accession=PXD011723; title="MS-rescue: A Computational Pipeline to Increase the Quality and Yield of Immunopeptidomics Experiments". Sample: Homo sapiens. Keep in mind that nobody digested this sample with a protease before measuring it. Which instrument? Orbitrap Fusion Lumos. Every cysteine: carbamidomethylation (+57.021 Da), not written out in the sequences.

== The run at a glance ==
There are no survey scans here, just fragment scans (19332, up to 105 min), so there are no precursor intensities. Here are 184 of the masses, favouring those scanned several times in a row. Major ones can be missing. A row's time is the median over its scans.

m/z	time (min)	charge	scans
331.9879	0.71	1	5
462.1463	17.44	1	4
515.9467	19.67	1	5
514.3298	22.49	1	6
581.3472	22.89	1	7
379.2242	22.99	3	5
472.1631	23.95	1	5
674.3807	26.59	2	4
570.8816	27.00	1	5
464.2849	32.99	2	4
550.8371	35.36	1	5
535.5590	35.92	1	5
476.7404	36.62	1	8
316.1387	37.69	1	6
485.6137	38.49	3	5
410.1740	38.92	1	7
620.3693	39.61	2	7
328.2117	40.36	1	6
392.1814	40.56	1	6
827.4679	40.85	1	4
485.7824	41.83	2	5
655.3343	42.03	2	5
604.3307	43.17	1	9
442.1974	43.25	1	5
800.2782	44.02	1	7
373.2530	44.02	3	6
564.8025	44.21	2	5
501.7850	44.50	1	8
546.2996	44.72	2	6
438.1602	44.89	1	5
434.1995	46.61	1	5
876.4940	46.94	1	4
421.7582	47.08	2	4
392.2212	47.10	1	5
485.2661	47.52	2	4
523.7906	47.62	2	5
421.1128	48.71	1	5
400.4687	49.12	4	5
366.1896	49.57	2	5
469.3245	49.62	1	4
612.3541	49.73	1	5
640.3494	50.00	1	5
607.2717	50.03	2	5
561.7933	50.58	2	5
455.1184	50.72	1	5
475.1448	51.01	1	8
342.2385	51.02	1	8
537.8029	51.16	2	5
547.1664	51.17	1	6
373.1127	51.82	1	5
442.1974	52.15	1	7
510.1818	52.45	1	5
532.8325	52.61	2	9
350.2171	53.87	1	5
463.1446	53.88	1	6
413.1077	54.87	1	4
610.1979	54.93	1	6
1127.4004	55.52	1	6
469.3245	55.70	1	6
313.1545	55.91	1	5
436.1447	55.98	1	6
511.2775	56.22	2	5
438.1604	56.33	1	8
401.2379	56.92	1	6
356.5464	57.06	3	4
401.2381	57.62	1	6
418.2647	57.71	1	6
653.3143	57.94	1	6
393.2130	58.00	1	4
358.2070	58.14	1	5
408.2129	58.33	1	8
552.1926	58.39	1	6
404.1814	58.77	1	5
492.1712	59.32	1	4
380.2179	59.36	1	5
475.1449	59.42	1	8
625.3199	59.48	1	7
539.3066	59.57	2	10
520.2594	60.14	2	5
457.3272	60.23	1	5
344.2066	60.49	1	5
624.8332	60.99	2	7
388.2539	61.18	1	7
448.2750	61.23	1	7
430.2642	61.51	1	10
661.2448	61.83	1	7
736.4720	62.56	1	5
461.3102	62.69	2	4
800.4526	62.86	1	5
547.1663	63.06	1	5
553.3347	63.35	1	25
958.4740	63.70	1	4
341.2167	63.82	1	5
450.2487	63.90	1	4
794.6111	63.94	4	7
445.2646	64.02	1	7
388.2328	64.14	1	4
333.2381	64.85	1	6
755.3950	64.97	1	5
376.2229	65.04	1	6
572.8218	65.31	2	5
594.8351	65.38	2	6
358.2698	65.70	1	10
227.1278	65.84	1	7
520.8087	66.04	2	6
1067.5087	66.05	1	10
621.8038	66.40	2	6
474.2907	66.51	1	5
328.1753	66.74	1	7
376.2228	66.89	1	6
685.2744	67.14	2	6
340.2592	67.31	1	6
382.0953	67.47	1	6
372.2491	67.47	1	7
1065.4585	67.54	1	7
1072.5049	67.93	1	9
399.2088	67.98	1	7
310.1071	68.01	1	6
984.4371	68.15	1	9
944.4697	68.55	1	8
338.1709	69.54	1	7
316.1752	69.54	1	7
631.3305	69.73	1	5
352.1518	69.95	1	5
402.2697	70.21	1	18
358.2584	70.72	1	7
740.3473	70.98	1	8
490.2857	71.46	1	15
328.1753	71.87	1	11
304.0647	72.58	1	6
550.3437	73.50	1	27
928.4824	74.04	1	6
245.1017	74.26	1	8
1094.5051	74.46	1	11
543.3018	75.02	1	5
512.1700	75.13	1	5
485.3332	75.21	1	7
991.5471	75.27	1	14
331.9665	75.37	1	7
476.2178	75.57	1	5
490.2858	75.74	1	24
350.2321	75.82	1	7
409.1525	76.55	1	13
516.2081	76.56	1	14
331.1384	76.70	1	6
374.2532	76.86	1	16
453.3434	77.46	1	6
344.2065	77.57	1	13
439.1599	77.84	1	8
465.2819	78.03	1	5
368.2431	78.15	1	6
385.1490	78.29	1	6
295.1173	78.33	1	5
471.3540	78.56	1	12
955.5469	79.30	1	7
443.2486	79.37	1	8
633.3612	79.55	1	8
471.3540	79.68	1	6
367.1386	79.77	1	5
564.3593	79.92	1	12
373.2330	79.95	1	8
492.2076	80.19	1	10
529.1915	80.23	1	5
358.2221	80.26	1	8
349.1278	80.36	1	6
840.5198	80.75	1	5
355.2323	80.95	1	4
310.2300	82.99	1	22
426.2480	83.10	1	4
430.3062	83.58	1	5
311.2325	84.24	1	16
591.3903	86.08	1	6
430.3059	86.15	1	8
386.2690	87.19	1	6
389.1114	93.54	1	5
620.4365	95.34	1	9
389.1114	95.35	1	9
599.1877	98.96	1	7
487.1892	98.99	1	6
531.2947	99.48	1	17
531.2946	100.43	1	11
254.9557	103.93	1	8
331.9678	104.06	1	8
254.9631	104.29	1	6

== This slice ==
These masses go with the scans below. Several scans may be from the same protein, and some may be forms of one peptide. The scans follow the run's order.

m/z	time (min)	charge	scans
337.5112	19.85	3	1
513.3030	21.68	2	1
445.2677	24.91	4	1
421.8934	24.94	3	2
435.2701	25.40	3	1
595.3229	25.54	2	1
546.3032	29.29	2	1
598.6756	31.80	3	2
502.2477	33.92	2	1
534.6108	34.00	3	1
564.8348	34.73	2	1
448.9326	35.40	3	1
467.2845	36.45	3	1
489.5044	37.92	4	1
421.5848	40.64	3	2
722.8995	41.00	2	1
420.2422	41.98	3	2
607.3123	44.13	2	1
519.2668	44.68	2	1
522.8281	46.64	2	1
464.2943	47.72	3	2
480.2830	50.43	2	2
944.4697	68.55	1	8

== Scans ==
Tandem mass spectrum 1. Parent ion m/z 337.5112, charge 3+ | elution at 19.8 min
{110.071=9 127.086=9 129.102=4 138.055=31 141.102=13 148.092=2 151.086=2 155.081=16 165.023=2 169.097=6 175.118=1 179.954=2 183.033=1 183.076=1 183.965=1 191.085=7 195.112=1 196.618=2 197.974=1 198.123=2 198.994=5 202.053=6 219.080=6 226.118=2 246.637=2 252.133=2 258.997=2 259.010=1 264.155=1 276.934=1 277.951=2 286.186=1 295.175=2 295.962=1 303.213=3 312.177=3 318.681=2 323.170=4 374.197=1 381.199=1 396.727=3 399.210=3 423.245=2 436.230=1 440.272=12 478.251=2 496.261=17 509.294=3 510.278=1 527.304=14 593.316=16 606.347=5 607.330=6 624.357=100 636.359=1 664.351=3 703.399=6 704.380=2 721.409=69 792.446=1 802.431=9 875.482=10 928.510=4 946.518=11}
Leading candidate: AM[Oxidation]APPSHRK
Probability correct: 0.99
Protein: Proline-, glutamic acid- and leucine-rich protein 1 (PELP1, Q8IZL8)
Assigned peaks: 110.07 = imm. H | 129.10 = y1-H2O | 141.10 = AP-CO internal | 155.08 = b2-CH4SO | 169.10 = AP internal | 191.09 = a2 | 195.11 = PP internal | 219.08 = b2 | 226.12 = b3-CH4SO | 264.16 = y4++ | 286.19 = y2-NH3 | 303.21 = y2 | 323.17 = b4-CH4SO | 381.20 = SHR internal | 396.73 = y7++ | 423.25 = y3-NH3 | 440.27 = y3 | 478.25 = PSHR internal | 509.29 = y4-H2O | 510.28 = y4-NH3 | 527.30 = y4 | 606.35 = y5-H2O | 607.33 = y5-NH3 | 624.36 = y5 | 703.40 = y6-H2O | 704.38 = y6-NH3 | 721.41 = y6 | 792.45 = y7 | 875.48 = y8-CH4SO

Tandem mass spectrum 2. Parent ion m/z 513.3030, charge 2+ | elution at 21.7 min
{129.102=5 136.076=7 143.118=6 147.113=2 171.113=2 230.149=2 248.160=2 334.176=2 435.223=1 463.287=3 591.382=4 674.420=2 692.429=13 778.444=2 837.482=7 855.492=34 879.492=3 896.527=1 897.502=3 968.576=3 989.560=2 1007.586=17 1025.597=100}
Leading candidate: GLYTKSKTK
Probability correct: 0.99
Protein: Polynucleotide 5'-hydroxyl-kinase NOL9 (NOL9, Q5SY16)
Assigned peaks: 129.10 = y1-H2O | 136.08 = imm. Y | 143.12 = a2 | 147.11 = y1 | 171.11 = b2 | 230.15 = y2-H2O | 248.16 = y2 | 334.18 = b3 | 435.22 = b4 | 463.29 = y4 | 591.38 = y5 | 674.42 = y6-H2O | 692.43 = y6 | 778.44 = b7 | 837.48 = y7-H2O | 855.49 = y7 | 879.49 = b8 | 968.58 = y8 | 1025.60 = precursor

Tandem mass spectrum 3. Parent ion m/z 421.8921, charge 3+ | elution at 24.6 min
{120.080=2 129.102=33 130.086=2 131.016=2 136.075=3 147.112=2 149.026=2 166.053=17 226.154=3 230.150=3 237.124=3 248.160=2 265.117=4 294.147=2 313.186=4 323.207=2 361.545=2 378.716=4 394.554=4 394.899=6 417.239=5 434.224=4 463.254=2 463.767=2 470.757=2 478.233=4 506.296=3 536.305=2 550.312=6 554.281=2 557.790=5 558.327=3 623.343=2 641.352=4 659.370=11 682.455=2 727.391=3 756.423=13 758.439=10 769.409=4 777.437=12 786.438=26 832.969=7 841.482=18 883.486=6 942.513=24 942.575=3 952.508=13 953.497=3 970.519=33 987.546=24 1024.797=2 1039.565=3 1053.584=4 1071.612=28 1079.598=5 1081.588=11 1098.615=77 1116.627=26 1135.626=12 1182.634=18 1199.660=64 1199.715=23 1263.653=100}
Leading candidate: RPRFTQPSKM[Oxidation]
Probability correct: 0.99
Protein: Fibroblast growth factor receptor-like 1 (FGFRL1, Q8N441)
Assigned peaks: 120.08 = imm. F | 166.05 = y1 | 294.15 = y2 | 313.19 = PSK internal | 478.23 = y4 | 554.28 = y9++ | 641.35 = b5-NH3 | 727.39 = PRFTQP internal | 758.44 = a6 | 769.41 = b6-NH3 | 786.44 = b6 | 883.49 = b7 | 952.51 = b8-H2O | 953.50 = b8-NH3 | 970.52 = b8 | 1081.59 = b9-NH3 | 1098.62 = b9 | 1263.65 = precursor
Further peaks fit a co-eluting peptide: KTYIPPKGETK/3 at m/z 421.24, with 147.11 = y1 | 230.15 = b2 | 248.16 = y2 | 434.22 = y4 | 506.30 = b4 | 659.37 = y6 | 756.42 = y7

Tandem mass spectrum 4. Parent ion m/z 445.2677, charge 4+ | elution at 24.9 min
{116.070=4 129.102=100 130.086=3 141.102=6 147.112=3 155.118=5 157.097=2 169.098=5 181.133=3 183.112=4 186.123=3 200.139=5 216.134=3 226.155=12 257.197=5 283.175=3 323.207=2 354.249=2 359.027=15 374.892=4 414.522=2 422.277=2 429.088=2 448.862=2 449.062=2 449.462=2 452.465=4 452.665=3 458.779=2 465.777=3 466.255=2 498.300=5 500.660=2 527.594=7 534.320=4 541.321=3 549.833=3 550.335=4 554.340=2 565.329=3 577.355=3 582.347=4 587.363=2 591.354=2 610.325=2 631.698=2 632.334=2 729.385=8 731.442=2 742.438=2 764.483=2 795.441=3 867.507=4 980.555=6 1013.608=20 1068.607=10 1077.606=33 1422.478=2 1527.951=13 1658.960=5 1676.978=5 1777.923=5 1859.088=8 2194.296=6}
Leading candidate: none found

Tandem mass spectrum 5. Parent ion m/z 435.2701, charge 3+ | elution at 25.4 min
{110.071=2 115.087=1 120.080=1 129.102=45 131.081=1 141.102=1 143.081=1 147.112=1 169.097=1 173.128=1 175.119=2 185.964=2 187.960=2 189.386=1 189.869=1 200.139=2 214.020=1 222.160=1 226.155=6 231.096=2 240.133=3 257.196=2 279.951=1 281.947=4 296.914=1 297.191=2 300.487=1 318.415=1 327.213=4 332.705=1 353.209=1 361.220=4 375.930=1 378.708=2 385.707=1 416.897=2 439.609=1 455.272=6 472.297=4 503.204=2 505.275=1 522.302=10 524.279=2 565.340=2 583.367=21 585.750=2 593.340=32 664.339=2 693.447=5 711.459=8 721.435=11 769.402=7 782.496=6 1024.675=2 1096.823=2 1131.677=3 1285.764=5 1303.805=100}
Leading candidate: RVAQKKASFLR
Probability correct: 0.99
Protein: Large ribosomal subunit protein uL18 (RPL5, P46777)
Assigned peaks: 120.08 = b2-NH3++ | 175.12 = y1 | 327.21 = b3 | 361.22 = y6++ | 455.27 = b4 | 505.28 = y4-NH3 | 522.30 = y4 | 565.34 = b10++ | 583.37 = b5 | 593.34 = y5 | 693.45 = b6-H2O | 711.46 = b6 | 721.44 = y6 | 782.50 = b7

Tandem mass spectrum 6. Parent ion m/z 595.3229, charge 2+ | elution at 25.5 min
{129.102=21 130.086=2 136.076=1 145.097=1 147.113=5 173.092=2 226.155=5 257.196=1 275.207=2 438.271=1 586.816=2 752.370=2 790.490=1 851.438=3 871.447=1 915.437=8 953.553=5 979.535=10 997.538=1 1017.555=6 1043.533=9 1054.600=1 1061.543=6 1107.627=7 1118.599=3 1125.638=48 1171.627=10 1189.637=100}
Leading candidate: ATYM[Oxidation]RIYKK
Probability correct: 0.99
Protein: Large ribosomal subunit protein eL21 (RPL21, P46778)
Assigned peaks: 129.10 = y1-H2O | 130.09 = y1-NH3 | 136.08 = imm. Y | 145.10 = a2 | 147.11 = y1 | 173.09 = b2 | 257.20 = y2-H2O | 275.21 = y2 | 438.27 = y3 | 752.37 = b6 | 790.49 = y6-CH4SO | 851.44 = b7-CH4SO | 915.44 = b7 | 953.55 = y7-CH4SO | 979.54 = b8-CH4SO | 1017.56 = y7 | 1043.53 = b8 | 1054.60 = y8-CH4SO | 1118.60 = y8 | 1189.64 = precursor

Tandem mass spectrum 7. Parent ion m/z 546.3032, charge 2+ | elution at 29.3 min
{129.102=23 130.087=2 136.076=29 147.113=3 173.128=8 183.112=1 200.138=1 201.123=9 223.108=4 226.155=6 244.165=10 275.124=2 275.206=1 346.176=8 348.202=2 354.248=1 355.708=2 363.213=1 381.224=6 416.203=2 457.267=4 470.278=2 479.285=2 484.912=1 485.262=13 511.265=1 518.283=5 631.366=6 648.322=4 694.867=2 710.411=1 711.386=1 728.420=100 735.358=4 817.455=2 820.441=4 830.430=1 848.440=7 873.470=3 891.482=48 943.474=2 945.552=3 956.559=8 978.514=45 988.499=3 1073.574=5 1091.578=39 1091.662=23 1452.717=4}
Leading candidate: ISYPLHHPK
Probability correct: 0.99
Protein: Testis-expressed protein 30 (TEX30, Q5JUR7)
Assigned peaks: 129.10 = y1-H2O | 130.09 = y1-NH3 | 136.08 = imm. Y | 147.11 = y1 | 173.13 = a2 | 183.11 = b2-H2O | 201.12 = b2 | 226.16 = y2-H2O | 244.17 = y2 | 275.12 = HH internal | 346.18 = b3-H2O | 348.20 = PLH internal | 363.21 = y3-H2O | 381.22 = y3 | 485.26 = PLHH internal | 511.27 = YPLH internal | 518.28 = y4 | 631.37 = y5 | 711.39 = b6 | 728.42 = y6 | 820.44 = a7 | 830.43 = b7-H2O | 848.44 = b7 | 891.48 = y7 | 978.51 = y8

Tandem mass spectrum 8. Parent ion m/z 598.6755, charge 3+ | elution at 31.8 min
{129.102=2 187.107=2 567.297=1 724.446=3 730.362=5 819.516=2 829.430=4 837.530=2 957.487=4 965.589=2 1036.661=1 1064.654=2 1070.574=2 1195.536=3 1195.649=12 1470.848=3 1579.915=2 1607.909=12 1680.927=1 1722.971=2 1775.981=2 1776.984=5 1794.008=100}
Leading candidate: IQRTPKIQVYSRHPA
Probability correct: 0.99
Protein: Beta-2-microglobulin (B2M, P61769)
Assigned peaks: 187.11 = y2 | 567.30 = y5 | 724.45 = b6 | 730.36 = y6 | 819.52 = b7-H2O | 829.43 = y7 | 837.53 = b7 | 957.49 = y8 | 965.59 = b8 | 1036.66 = a9 | 1064.65 = b9 | 1070.57 = y9 | 1470.85 = b12 | 1579.92 = a13 | 1607.91 = b13 | 1680.93 = y14 | 1794.01 = precursor

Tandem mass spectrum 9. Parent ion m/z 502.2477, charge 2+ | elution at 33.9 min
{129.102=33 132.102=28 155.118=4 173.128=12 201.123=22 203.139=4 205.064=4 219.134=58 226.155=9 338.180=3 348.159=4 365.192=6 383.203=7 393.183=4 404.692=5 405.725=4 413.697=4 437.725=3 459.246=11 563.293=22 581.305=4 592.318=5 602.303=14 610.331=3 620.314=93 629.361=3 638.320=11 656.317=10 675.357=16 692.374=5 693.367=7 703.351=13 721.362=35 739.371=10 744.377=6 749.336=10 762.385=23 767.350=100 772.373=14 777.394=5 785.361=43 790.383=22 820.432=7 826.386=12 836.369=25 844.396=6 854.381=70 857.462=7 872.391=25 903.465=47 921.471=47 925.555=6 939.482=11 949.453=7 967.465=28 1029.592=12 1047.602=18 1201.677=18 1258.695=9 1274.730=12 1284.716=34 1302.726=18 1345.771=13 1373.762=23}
Leading candidate: EPRPTGM[Oxidation]SL
Probability correct: 0.99
Protein: Coiled-coil domain-containing protein 117 (CCDC117, Q8IWD4)
Assigned peaks: 132.10 = y1 | 201.12 = y2-H2O | 205.06 = GM[Oxidation] internal | 219.13 = y2 | 348.16 = y3-H2O | 365.19 = b3-H2O | 383.20 = b3 | 393.18 = b7++ | 405.73 = y8-CH4SO++ | 437.73 = y8++ | 563.29 = b5-H2O | 581.31 = b5 | 610.33 = a6 | 620.31 = b6-H2O | 638.32 = b6 | 656.32 = PRPTGM[Oxidation] internal | 721.36 = b7-CH4SO | 767.35 = b7-H2O | 777.39 = y7 | 785.36 = b7 | 844.40 = a8 | 854.38 = b8-H2O | 872.39 = b8

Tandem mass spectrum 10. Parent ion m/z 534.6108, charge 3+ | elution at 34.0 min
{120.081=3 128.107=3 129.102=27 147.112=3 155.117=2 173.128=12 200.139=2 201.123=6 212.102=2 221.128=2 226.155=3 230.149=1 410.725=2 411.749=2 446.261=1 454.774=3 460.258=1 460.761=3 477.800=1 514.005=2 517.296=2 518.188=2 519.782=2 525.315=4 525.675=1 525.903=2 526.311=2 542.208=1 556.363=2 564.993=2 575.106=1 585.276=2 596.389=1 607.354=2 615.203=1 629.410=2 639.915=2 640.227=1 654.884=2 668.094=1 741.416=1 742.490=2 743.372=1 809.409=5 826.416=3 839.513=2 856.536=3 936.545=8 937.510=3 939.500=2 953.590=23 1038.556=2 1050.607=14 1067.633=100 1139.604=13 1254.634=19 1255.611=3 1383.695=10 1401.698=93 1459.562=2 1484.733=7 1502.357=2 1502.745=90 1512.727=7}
Leading candidate: VTFDTTKSDGQFKK
Probability correct: 0.99
Protein: GDP-L-fucose synthase (GFUS, Q13630)
Assigned peaks: 120.08 = imm. F | 129.10 = y1-H2O | 147.11 = y1 | 173.13 = a2 | 201.12 = b2 | 230.15 = TK internal | 460.26 = y8-H2O++ | 519.78 = y9++ | 607.35 = y5 | 809.41 = y7 | 937.51 = y8 | 1038.56 = y9 | 1139.60 = y10 | 1254.63 = y11 | 1383.70 = y12-H2O | 1401.70 = y12 | 1484.73 = y13-H2O | 1502.75 = y13
Further peaks fit a co-eluting peptide: NPNLRKNVL/2 at m/z 534.32, with 212.10 = b2 | 629.41 = y5 | 742.49 = y6 | 856.54 = y7 | 953.59 = y8

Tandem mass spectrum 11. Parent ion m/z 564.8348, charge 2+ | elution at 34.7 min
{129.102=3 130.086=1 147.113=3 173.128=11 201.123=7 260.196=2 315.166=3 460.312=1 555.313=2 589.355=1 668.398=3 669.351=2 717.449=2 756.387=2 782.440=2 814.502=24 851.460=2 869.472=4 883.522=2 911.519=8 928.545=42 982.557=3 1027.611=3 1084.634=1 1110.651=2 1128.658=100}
Leading candidate: TVNPKESILK
Probability correct: 0.99
Protein: Retinoblastoma-associated protein (RB1, P06400)
Assigned peaks: 129.10 = y1-H2O | 130.09 = y1-NH3 | 147.11 = y1 | 173.13 = a2 | 201.12 = b2 | 260.20 = y2 | 315.17 = b3 | 460.31 = y4 | 555.31 = PKESI internal | 589.36 = y5 | 668.40 = PKESIL internal | 669.35 = b6 | 717.45 = y6 | 756.39 = b7 | 814.50 = y7 | 851.46 = b8-H2O | 869.47 = b8 | 911.52 = y8-NH3 | 928.55 = y8 | 982.56 = b9 | 1027.61 = y9 | 1128.66 = precursor

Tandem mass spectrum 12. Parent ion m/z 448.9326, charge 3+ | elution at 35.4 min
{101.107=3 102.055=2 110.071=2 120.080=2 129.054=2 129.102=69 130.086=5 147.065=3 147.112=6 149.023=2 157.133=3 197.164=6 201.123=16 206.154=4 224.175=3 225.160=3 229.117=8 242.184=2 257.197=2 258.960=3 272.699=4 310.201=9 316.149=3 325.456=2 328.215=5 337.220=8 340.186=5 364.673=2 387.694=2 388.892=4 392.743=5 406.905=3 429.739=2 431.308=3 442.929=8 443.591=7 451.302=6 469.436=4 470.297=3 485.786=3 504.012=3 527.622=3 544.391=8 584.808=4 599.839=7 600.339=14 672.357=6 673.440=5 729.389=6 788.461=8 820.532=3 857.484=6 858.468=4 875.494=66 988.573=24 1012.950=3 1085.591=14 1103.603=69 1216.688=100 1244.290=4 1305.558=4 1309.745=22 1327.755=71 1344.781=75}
Leading candidate: KLDISDELRKK
Probability correct: 0.99
Protein: Retinoblastoma-like protein 2 (RBL2, Q08999)
Assigned peaks: 101.11 = a1 | 102.06 = imm. E | 129.10 = y1-H2O | 130.09 = y1-NH3 | 147.11 = y1 | 201.12 = IS internal | 224.18 = b2-H2O | 225.16 = b2-NH3 | 229.12 = LD internal | 242.18 = b2 | 257.20 = y2-H2O | 272.70 = y4++ | 316.15 = DIS internal | 328.22 = y5-H2O++ | 337.22 = y5++ | 340.19 = b3-NH3 | 429.74 = y7-NH3++ | 431.31 = y3 | 442.93 = precursor-H2O+++ | 470.30 = b4 | 485.79 = y8-H2O++ | 544.39 = y4 | 599.84 = b10++ | 600.34 = y10-NH3++ | 672.36 = b6 | 673.44 = y5 | 788.46 = y6 | 857.48 = y7-H2O | 858.47 = y7-NH3 | 875.49 = y7 | 988.57 = y8 | 1085.59 = y9-H2O | 1103.60 = y9 | 1216.69 = y10 | 1344.78 = precursor

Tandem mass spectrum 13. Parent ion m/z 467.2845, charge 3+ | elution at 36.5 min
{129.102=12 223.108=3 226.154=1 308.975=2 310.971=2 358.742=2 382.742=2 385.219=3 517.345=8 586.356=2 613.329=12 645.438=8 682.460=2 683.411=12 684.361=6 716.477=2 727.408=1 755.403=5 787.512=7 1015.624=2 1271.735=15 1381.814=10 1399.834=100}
Leading candidate: RLDLDAAKTRLK
Probability correct: 0.90
Protein: Endophilin-B1 (SH3GLB1, Q9Y371)
Assigned peaks: 129.10 = y1-H2O | 358.74 = y6++ | 385.22 = b3 | 517.35 = y4 | 613.33 = b5 | 645.44 = y5 | 684.36 = b6 | 716.48 = y6 | 727.41 = a7 | 755.40 = b7 | 787.51 = y7 | 1015.62 = y9 | 1399.83 = precursor

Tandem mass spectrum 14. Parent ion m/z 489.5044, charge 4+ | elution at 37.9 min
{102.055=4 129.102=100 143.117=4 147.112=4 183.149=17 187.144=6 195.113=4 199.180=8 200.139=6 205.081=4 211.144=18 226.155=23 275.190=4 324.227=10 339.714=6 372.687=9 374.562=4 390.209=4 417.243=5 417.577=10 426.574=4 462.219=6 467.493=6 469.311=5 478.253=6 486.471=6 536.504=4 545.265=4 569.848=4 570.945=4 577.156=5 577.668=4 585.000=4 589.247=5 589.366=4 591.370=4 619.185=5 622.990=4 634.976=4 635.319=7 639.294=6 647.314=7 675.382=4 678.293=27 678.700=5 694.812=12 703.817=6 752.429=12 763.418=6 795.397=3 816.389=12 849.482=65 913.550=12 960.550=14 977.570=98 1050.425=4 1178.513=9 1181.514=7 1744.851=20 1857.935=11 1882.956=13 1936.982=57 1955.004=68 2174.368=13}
Leading candidate: PLLPKEVKNEESEKEDA
Probability correct: 0.99
Protein: Large ribosomal subunit protein uL1m (MRPL1, Q9BYD6)
Assigned peaks: 102.06 = imm. E | 183.15 = a2 | 205.08 = y2 | 211.14 = b2 | 275.19 = b5++ | 324.23 = b3 | 339.71 = b6++ | 426.57 = b11+++ | 462.22 = y4 | 639.29 = y11++ | 678.29 = y6 | 694.81 = y12-H2O++ | 703.82 = y12++ | 816.39 = y14++ | 1050.43 = y9 | 1178.51 = y10 | 1744.85 = y15 | 1857.94 = y16 | 1955.00 = precursor

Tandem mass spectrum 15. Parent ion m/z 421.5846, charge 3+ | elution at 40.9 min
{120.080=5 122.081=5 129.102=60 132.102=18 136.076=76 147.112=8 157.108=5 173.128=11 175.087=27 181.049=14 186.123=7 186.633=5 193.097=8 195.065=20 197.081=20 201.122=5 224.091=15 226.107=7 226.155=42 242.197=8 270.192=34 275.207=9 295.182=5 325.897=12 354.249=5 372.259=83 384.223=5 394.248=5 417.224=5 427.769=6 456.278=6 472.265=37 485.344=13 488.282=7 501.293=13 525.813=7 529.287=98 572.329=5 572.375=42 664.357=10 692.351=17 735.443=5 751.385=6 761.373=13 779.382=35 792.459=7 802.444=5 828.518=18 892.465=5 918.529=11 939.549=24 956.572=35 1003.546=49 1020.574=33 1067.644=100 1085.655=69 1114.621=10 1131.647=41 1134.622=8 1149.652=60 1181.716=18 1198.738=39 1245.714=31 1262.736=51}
Leading candidate: unassigned

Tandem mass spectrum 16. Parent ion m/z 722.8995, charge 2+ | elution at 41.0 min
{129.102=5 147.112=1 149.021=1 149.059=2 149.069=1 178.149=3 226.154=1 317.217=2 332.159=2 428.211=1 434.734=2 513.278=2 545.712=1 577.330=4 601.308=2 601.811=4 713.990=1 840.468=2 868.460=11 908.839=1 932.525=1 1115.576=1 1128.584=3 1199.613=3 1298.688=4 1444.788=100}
Leading candidate: RLQDQQVPYAVK
Probability correct: 0.90
Protein: Chitinase-3-like protein 2 (CHI3L2, Q15782)
Assigned peaks: 129.10 = y1-H2O | 147.11 = y1 | 317.22 = y3 | 434.73 = b7++ | 513.28 = b4 | 577.33 = y5 | 840.47 = a7 | 868.46 = b7 | 932.53 = y8 | 1128.58 = b9 | 1199.61 = b10 | 1298.69 = b11 | 1444.79 = precursor

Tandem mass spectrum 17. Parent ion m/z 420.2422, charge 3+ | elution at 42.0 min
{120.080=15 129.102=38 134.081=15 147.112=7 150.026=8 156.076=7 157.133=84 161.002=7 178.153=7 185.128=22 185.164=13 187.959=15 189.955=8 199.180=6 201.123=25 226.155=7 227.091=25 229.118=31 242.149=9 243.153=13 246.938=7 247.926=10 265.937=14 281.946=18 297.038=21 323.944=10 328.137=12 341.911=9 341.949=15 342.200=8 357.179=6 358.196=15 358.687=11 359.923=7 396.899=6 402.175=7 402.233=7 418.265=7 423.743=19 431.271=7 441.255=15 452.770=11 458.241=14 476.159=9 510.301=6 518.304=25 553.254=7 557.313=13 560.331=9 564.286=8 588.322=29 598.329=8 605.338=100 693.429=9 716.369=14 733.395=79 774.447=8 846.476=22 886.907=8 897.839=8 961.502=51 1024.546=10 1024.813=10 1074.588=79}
Leading candidate: ALLDIQSSGRAK
Probability correct: 0.99
Protein: Eukaryotic translation initiation factor 3 subunit C-like protein (EIF3CL, B5ME19) (or a close relative)
Assigned peaks: 129.10 = y1-H2O | 147.11 = y1 | 157.13 = a2 | 185.13 = b2 | 201.12 = y2-NH3 | 229.12 = LD internal | 242.15 = IQ internal | 342.20 = LLD internal | 357.18 = DIQ internal | 358.20 = y7-H2O++ | 358.69 = y7-NH3++ | 423.74 = y8++ | 431.27 = y4 | 518.30 = y5 | 605.34 = y6 | 716.37 = y7-NH3 | 733.40 = y7 | 846.48 = y8 | 961.50 = y9 | 1024.55 = b10-NH3 | 1074.59 = y10

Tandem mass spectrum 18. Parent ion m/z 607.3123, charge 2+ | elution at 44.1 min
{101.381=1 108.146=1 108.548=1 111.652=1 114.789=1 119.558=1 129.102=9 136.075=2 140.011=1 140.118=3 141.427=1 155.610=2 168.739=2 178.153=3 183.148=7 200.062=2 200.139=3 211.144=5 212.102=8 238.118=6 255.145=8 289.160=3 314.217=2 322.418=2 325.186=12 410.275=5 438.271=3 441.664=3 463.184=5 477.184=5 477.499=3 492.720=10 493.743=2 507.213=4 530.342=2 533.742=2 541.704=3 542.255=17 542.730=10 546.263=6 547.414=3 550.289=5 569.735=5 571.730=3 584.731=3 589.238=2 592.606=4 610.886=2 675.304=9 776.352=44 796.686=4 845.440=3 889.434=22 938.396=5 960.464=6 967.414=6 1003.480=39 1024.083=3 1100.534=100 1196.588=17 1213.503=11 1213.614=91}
Leading candidate: LPNLTEEQRN
Probability correct: 0.99
Protein: Immunoglobulin G-binding protein A (spa, P38507, Staphylococcus aureus), a common contaminant
Assigned peaks: 183.15 = a2 | 211.14 = b2 | 212.10 = PN internal | 289.16 = y2 | 325.19 = b3 | 410.28 = a4 | 438.27 = b4 | 542.26 = y9-NH3++ | 546.26 = y4 | 675.30 = y5 | 776.35 = y6 | 889.43 = y7 | 1003.48 = y8 | 1100.53 = y9 | 1213.61 = precursor

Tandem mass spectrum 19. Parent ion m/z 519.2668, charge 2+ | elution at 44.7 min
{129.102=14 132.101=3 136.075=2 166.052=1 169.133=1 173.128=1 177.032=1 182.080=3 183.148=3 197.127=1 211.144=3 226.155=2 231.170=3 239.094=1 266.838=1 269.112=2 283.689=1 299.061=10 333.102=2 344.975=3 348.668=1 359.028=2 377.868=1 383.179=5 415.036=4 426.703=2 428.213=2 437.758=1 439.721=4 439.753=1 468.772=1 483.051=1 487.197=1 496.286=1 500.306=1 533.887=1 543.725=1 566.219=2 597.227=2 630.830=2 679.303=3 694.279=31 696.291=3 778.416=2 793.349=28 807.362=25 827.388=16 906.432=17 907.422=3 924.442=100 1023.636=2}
Leading candidate: IPSEDHQVL
Probability correct: 0.99
Protein: Superkiller complex protein 3 (SKIC3, Q6PGP7)
Assigned peaks: 132.10 = y1 | 183.15 = a2 | 211.14 = b2 | 231.17 = y2 | 496.29 = y4 | 566.22 = PSEDH internal | 679.30 = b6 | 694.28 = PSEDHQ internal | 807.36 = b7 | 827.39 = y7 | 906.43 = b8 | 907.42 = y8-NH3 | 924.44 = y8

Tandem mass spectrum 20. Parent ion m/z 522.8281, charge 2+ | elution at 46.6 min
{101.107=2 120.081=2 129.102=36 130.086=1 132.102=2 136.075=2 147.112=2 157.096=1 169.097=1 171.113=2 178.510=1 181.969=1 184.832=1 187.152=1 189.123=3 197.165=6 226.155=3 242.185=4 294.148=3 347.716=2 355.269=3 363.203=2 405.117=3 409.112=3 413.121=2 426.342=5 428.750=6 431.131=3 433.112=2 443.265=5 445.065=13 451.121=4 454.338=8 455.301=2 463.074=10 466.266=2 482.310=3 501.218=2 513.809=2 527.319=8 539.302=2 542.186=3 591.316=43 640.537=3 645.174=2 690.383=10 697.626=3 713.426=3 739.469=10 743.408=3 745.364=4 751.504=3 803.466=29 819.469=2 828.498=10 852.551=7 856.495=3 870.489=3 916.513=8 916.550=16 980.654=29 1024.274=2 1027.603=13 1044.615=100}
Leading candidate: KLLVPSLM[Oxidation]K
Probability correct: 0.99
Protein: Ubiquitin conjugation factor E4 B (UBE4B, O95155)
Assigned peaks: 101.11 = a1 | 129.10 = y1-H2O | 130.09 = y1-NH3 | 147.11 = y1 | 242.19 = b2 | 294.15 = y2 | 355.27 = b3 | 426.34 = a4 | 454.34 = b4 | 527.32 = y5-CH4SO | 591.32 = y5 | 690.38 = y6 | 739.47 = y7-CH4SO | 751.50 = b7 | 803.47 = y7 | 852.55 = y8-CH4SO | 916.55 = y8

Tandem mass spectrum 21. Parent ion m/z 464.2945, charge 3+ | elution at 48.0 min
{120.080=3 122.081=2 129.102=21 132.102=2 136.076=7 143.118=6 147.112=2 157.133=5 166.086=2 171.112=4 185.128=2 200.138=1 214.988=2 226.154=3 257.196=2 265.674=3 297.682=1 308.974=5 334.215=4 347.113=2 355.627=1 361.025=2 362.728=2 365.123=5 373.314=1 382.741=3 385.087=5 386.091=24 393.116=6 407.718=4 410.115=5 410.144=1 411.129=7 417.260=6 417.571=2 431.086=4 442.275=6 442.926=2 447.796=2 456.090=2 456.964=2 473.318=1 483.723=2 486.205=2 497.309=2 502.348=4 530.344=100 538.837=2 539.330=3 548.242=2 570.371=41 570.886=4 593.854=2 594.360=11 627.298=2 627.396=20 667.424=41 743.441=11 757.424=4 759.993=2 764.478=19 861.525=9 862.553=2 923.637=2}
Leading candidate: RIFLPPPPGIRK
Probability correct: 0.99
Protein: Probable ATP-dependent RNA helicase DHX40 (DHX40, Q8IX18)
Assigned peaks: 120.08 = imm. F | 129.10 = y1-H2O | 143.12 = GI-CO internal | 147.11 = y1 | 171.11 = GI internal | 200.14 = y3-NH3++ | 265.67 = b4++ | 334.22 = y6++ | 362.73 = b6++ | 382.74 = y7++ | 417.26 = b3 | 473.32 = y4 | 502.35 = a4 | 530.34 = b4 | 570.37 = y5 | 627.40 = b5 | 667.42 = y6 | 764.48 = y7 | 861.53 = y8

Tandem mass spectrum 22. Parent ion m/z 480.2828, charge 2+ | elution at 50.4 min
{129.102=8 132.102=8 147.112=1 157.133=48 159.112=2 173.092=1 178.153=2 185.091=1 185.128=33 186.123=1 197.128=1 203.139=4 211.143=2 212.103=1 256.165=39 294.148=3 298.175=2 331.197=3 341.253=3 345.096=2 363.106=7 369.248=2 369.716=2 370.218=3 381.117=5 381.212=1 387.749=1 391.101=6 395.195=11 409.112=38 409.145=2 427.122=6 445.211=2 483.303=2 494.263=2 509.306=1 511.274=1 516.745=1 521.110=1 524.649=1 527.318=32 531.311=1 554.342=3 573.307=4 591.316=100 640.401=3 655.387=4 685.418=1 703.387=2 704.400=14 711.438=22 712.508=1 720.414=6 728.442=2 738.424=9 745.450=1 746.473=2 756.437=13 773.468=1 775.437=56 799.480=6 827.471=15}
Leading candidate: AIALPVTM[Oxidation]K
Probability correct: 0.99
Protein: ETS-related transcription factor Elf-2 (ELF2, Q15723)
Assigned peaks: 129.10 = y1-H2O | 147.11 = y1 | 157.13 = a2 | 185.13 = b2 | 197.13 = PV internal | 211.14 = LP internal | 256.17 = b3 | 294.15 = y2 | 298.18 = PVT internal | 331.20 = y3-CH4SO | 341.25 = a4 | 369.25 = b4 | 395.20 = y3 | 445.21 = PVTM[Oxidation] internal | 494.26 = y4 | 527.32 = y5-CH4SO | 573.31 = y5-H2O | 591.32 = y5 | 640.40 = y6-CH4SO | 704.40 = y6 | 711.44 = y7-CH4SO | 775.44 = y7
Further peaks fit a co-eluting peptide: NVRIATTAL/2 at m/z 479.79, with 132.10 = y1 | 203.14 = y2 | 370.22 = b3 | 483.30 = b4 | 554.34 = b5 | 655.39 = b6 | 745.45 = y7 | 756.44 = b7 | 827.47 = b8

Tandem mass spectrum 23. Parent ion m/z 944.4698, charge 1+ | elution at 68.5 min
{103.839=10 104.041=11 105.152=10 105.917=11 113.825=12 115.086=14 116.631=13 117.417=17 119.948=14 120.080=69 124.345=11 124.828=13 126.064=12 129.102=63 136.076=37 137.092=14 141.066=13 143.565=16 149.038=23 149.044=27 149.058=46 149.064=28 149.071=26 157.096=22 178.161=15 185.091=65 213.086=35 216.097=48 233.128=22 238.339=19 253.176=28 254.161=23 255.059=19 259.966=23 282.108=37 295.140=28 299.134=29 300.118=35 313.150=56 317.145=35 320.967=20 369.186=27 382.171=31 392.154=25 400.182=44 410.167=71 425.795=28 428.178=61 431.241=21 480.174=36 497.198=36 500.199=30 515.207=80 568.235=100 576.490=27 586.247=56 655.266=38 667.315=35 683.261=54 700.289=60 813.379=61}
Leading candidate: DPSQSANLL
Probability correct: 0.99
Protein: Immunoglobulin G-binding protein A (spa, P38507, Staphylococcus aureus), a common contaminant
Assigned peaks: 185.09 = a2 | 213.09 = b2 | 295.14 = PSQ-H2O internal | 300.12 = b3 | 313.15 = PSQ internal | 400.18 = a4 | 410.17 = b4-H2O | 428.18 = b4 | 497.20 = b5-H2O | 515.21 = b5 | 568.24 = b6-H2O | 586.25 = b6 | 683.26 = b7-NH3 | 700.29 = b7 | 813.38 = b8

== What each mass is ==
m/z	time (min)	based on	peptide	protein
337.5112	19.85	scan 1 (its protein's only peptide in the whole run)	AM[Oxidation]APPSHRK	PELP1 (rests on one peptide)
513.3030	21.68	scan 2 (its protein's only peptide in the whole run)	GLYTKSKTK	NOL9 (rests on one peptide)
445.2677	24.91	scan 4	unassigned	-
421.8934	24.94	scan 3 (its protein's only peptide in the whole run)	RPRFTQPSKM[Oxidation]	FGFRL1 (rests on one peptide)
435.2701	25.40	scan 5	RVAQKKASFLR	RPL5
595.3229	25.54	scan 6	ATYM[Oxidation]RIYKK	RPL21
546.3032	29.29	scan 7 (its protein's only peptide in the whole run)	ISYPLHHPK	TEX30 (rests on one peptide)
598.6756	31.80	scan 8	IQRTPKIQVYSRHPA	B2M
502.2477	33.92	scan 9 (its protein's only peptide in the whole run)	EPRPTGM[Oxidation]SL	CCDC117 (rests on one peptide)
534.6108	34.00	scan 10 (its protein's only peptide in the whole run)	VTFDTTKSDGQFKK	GFUS (rests on one peptide)
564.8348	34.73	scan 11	TVNPKESILK	RB1
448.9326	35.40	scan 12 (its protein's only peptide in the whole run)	KLDISDELRKK	RBL2 (rests on one peptide)
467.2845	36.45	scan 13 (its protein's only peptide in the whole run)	RLDLDAAKTRLK	SH3GLB1 (rests on one peptide)
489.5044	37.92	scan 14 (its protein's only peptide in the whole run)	PLLPKEVKNEESEKEDA	MRPL1 (rests on one peptide)
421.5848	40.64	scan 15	unassigned	-
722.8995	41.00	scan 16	RLQDQQVPYAVK	CHI3L2
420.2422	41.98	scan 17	ALLDIQSSGRAK	EIF3CL (or a close relative)
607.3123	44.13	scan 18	LPNLTEEQRN	spa of Staphylococcus aureus, a contaminant
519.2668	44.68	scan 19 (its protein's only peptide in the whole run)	IPSEDHQVL	SKIC3 (rests on one peptide)
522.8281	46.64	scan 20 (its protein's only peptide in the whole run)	KLLVPSLM[Oxidation]K	UBE4B (rests on one peptide)
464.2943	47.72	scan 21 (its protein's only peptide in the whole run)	RIFLPPPPGIRK	DHX40 (rests on one peptide)
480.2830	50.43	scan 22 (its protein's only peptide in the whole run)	AIALPVTM[Oxidation]K	ELF2 (rests on one peptide)
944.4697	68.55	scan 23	DPSQSANLL	spa of Staphylococcus aureus, a contaminant

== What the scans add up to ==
- Scans 18 and 23: 2 peptides of Immunoglobulin G-binding protein A (spa, P38507, Staphylococcus aureus), a common contaminant. These scans cover residues 190-198 and 288-297 of its 508 residues.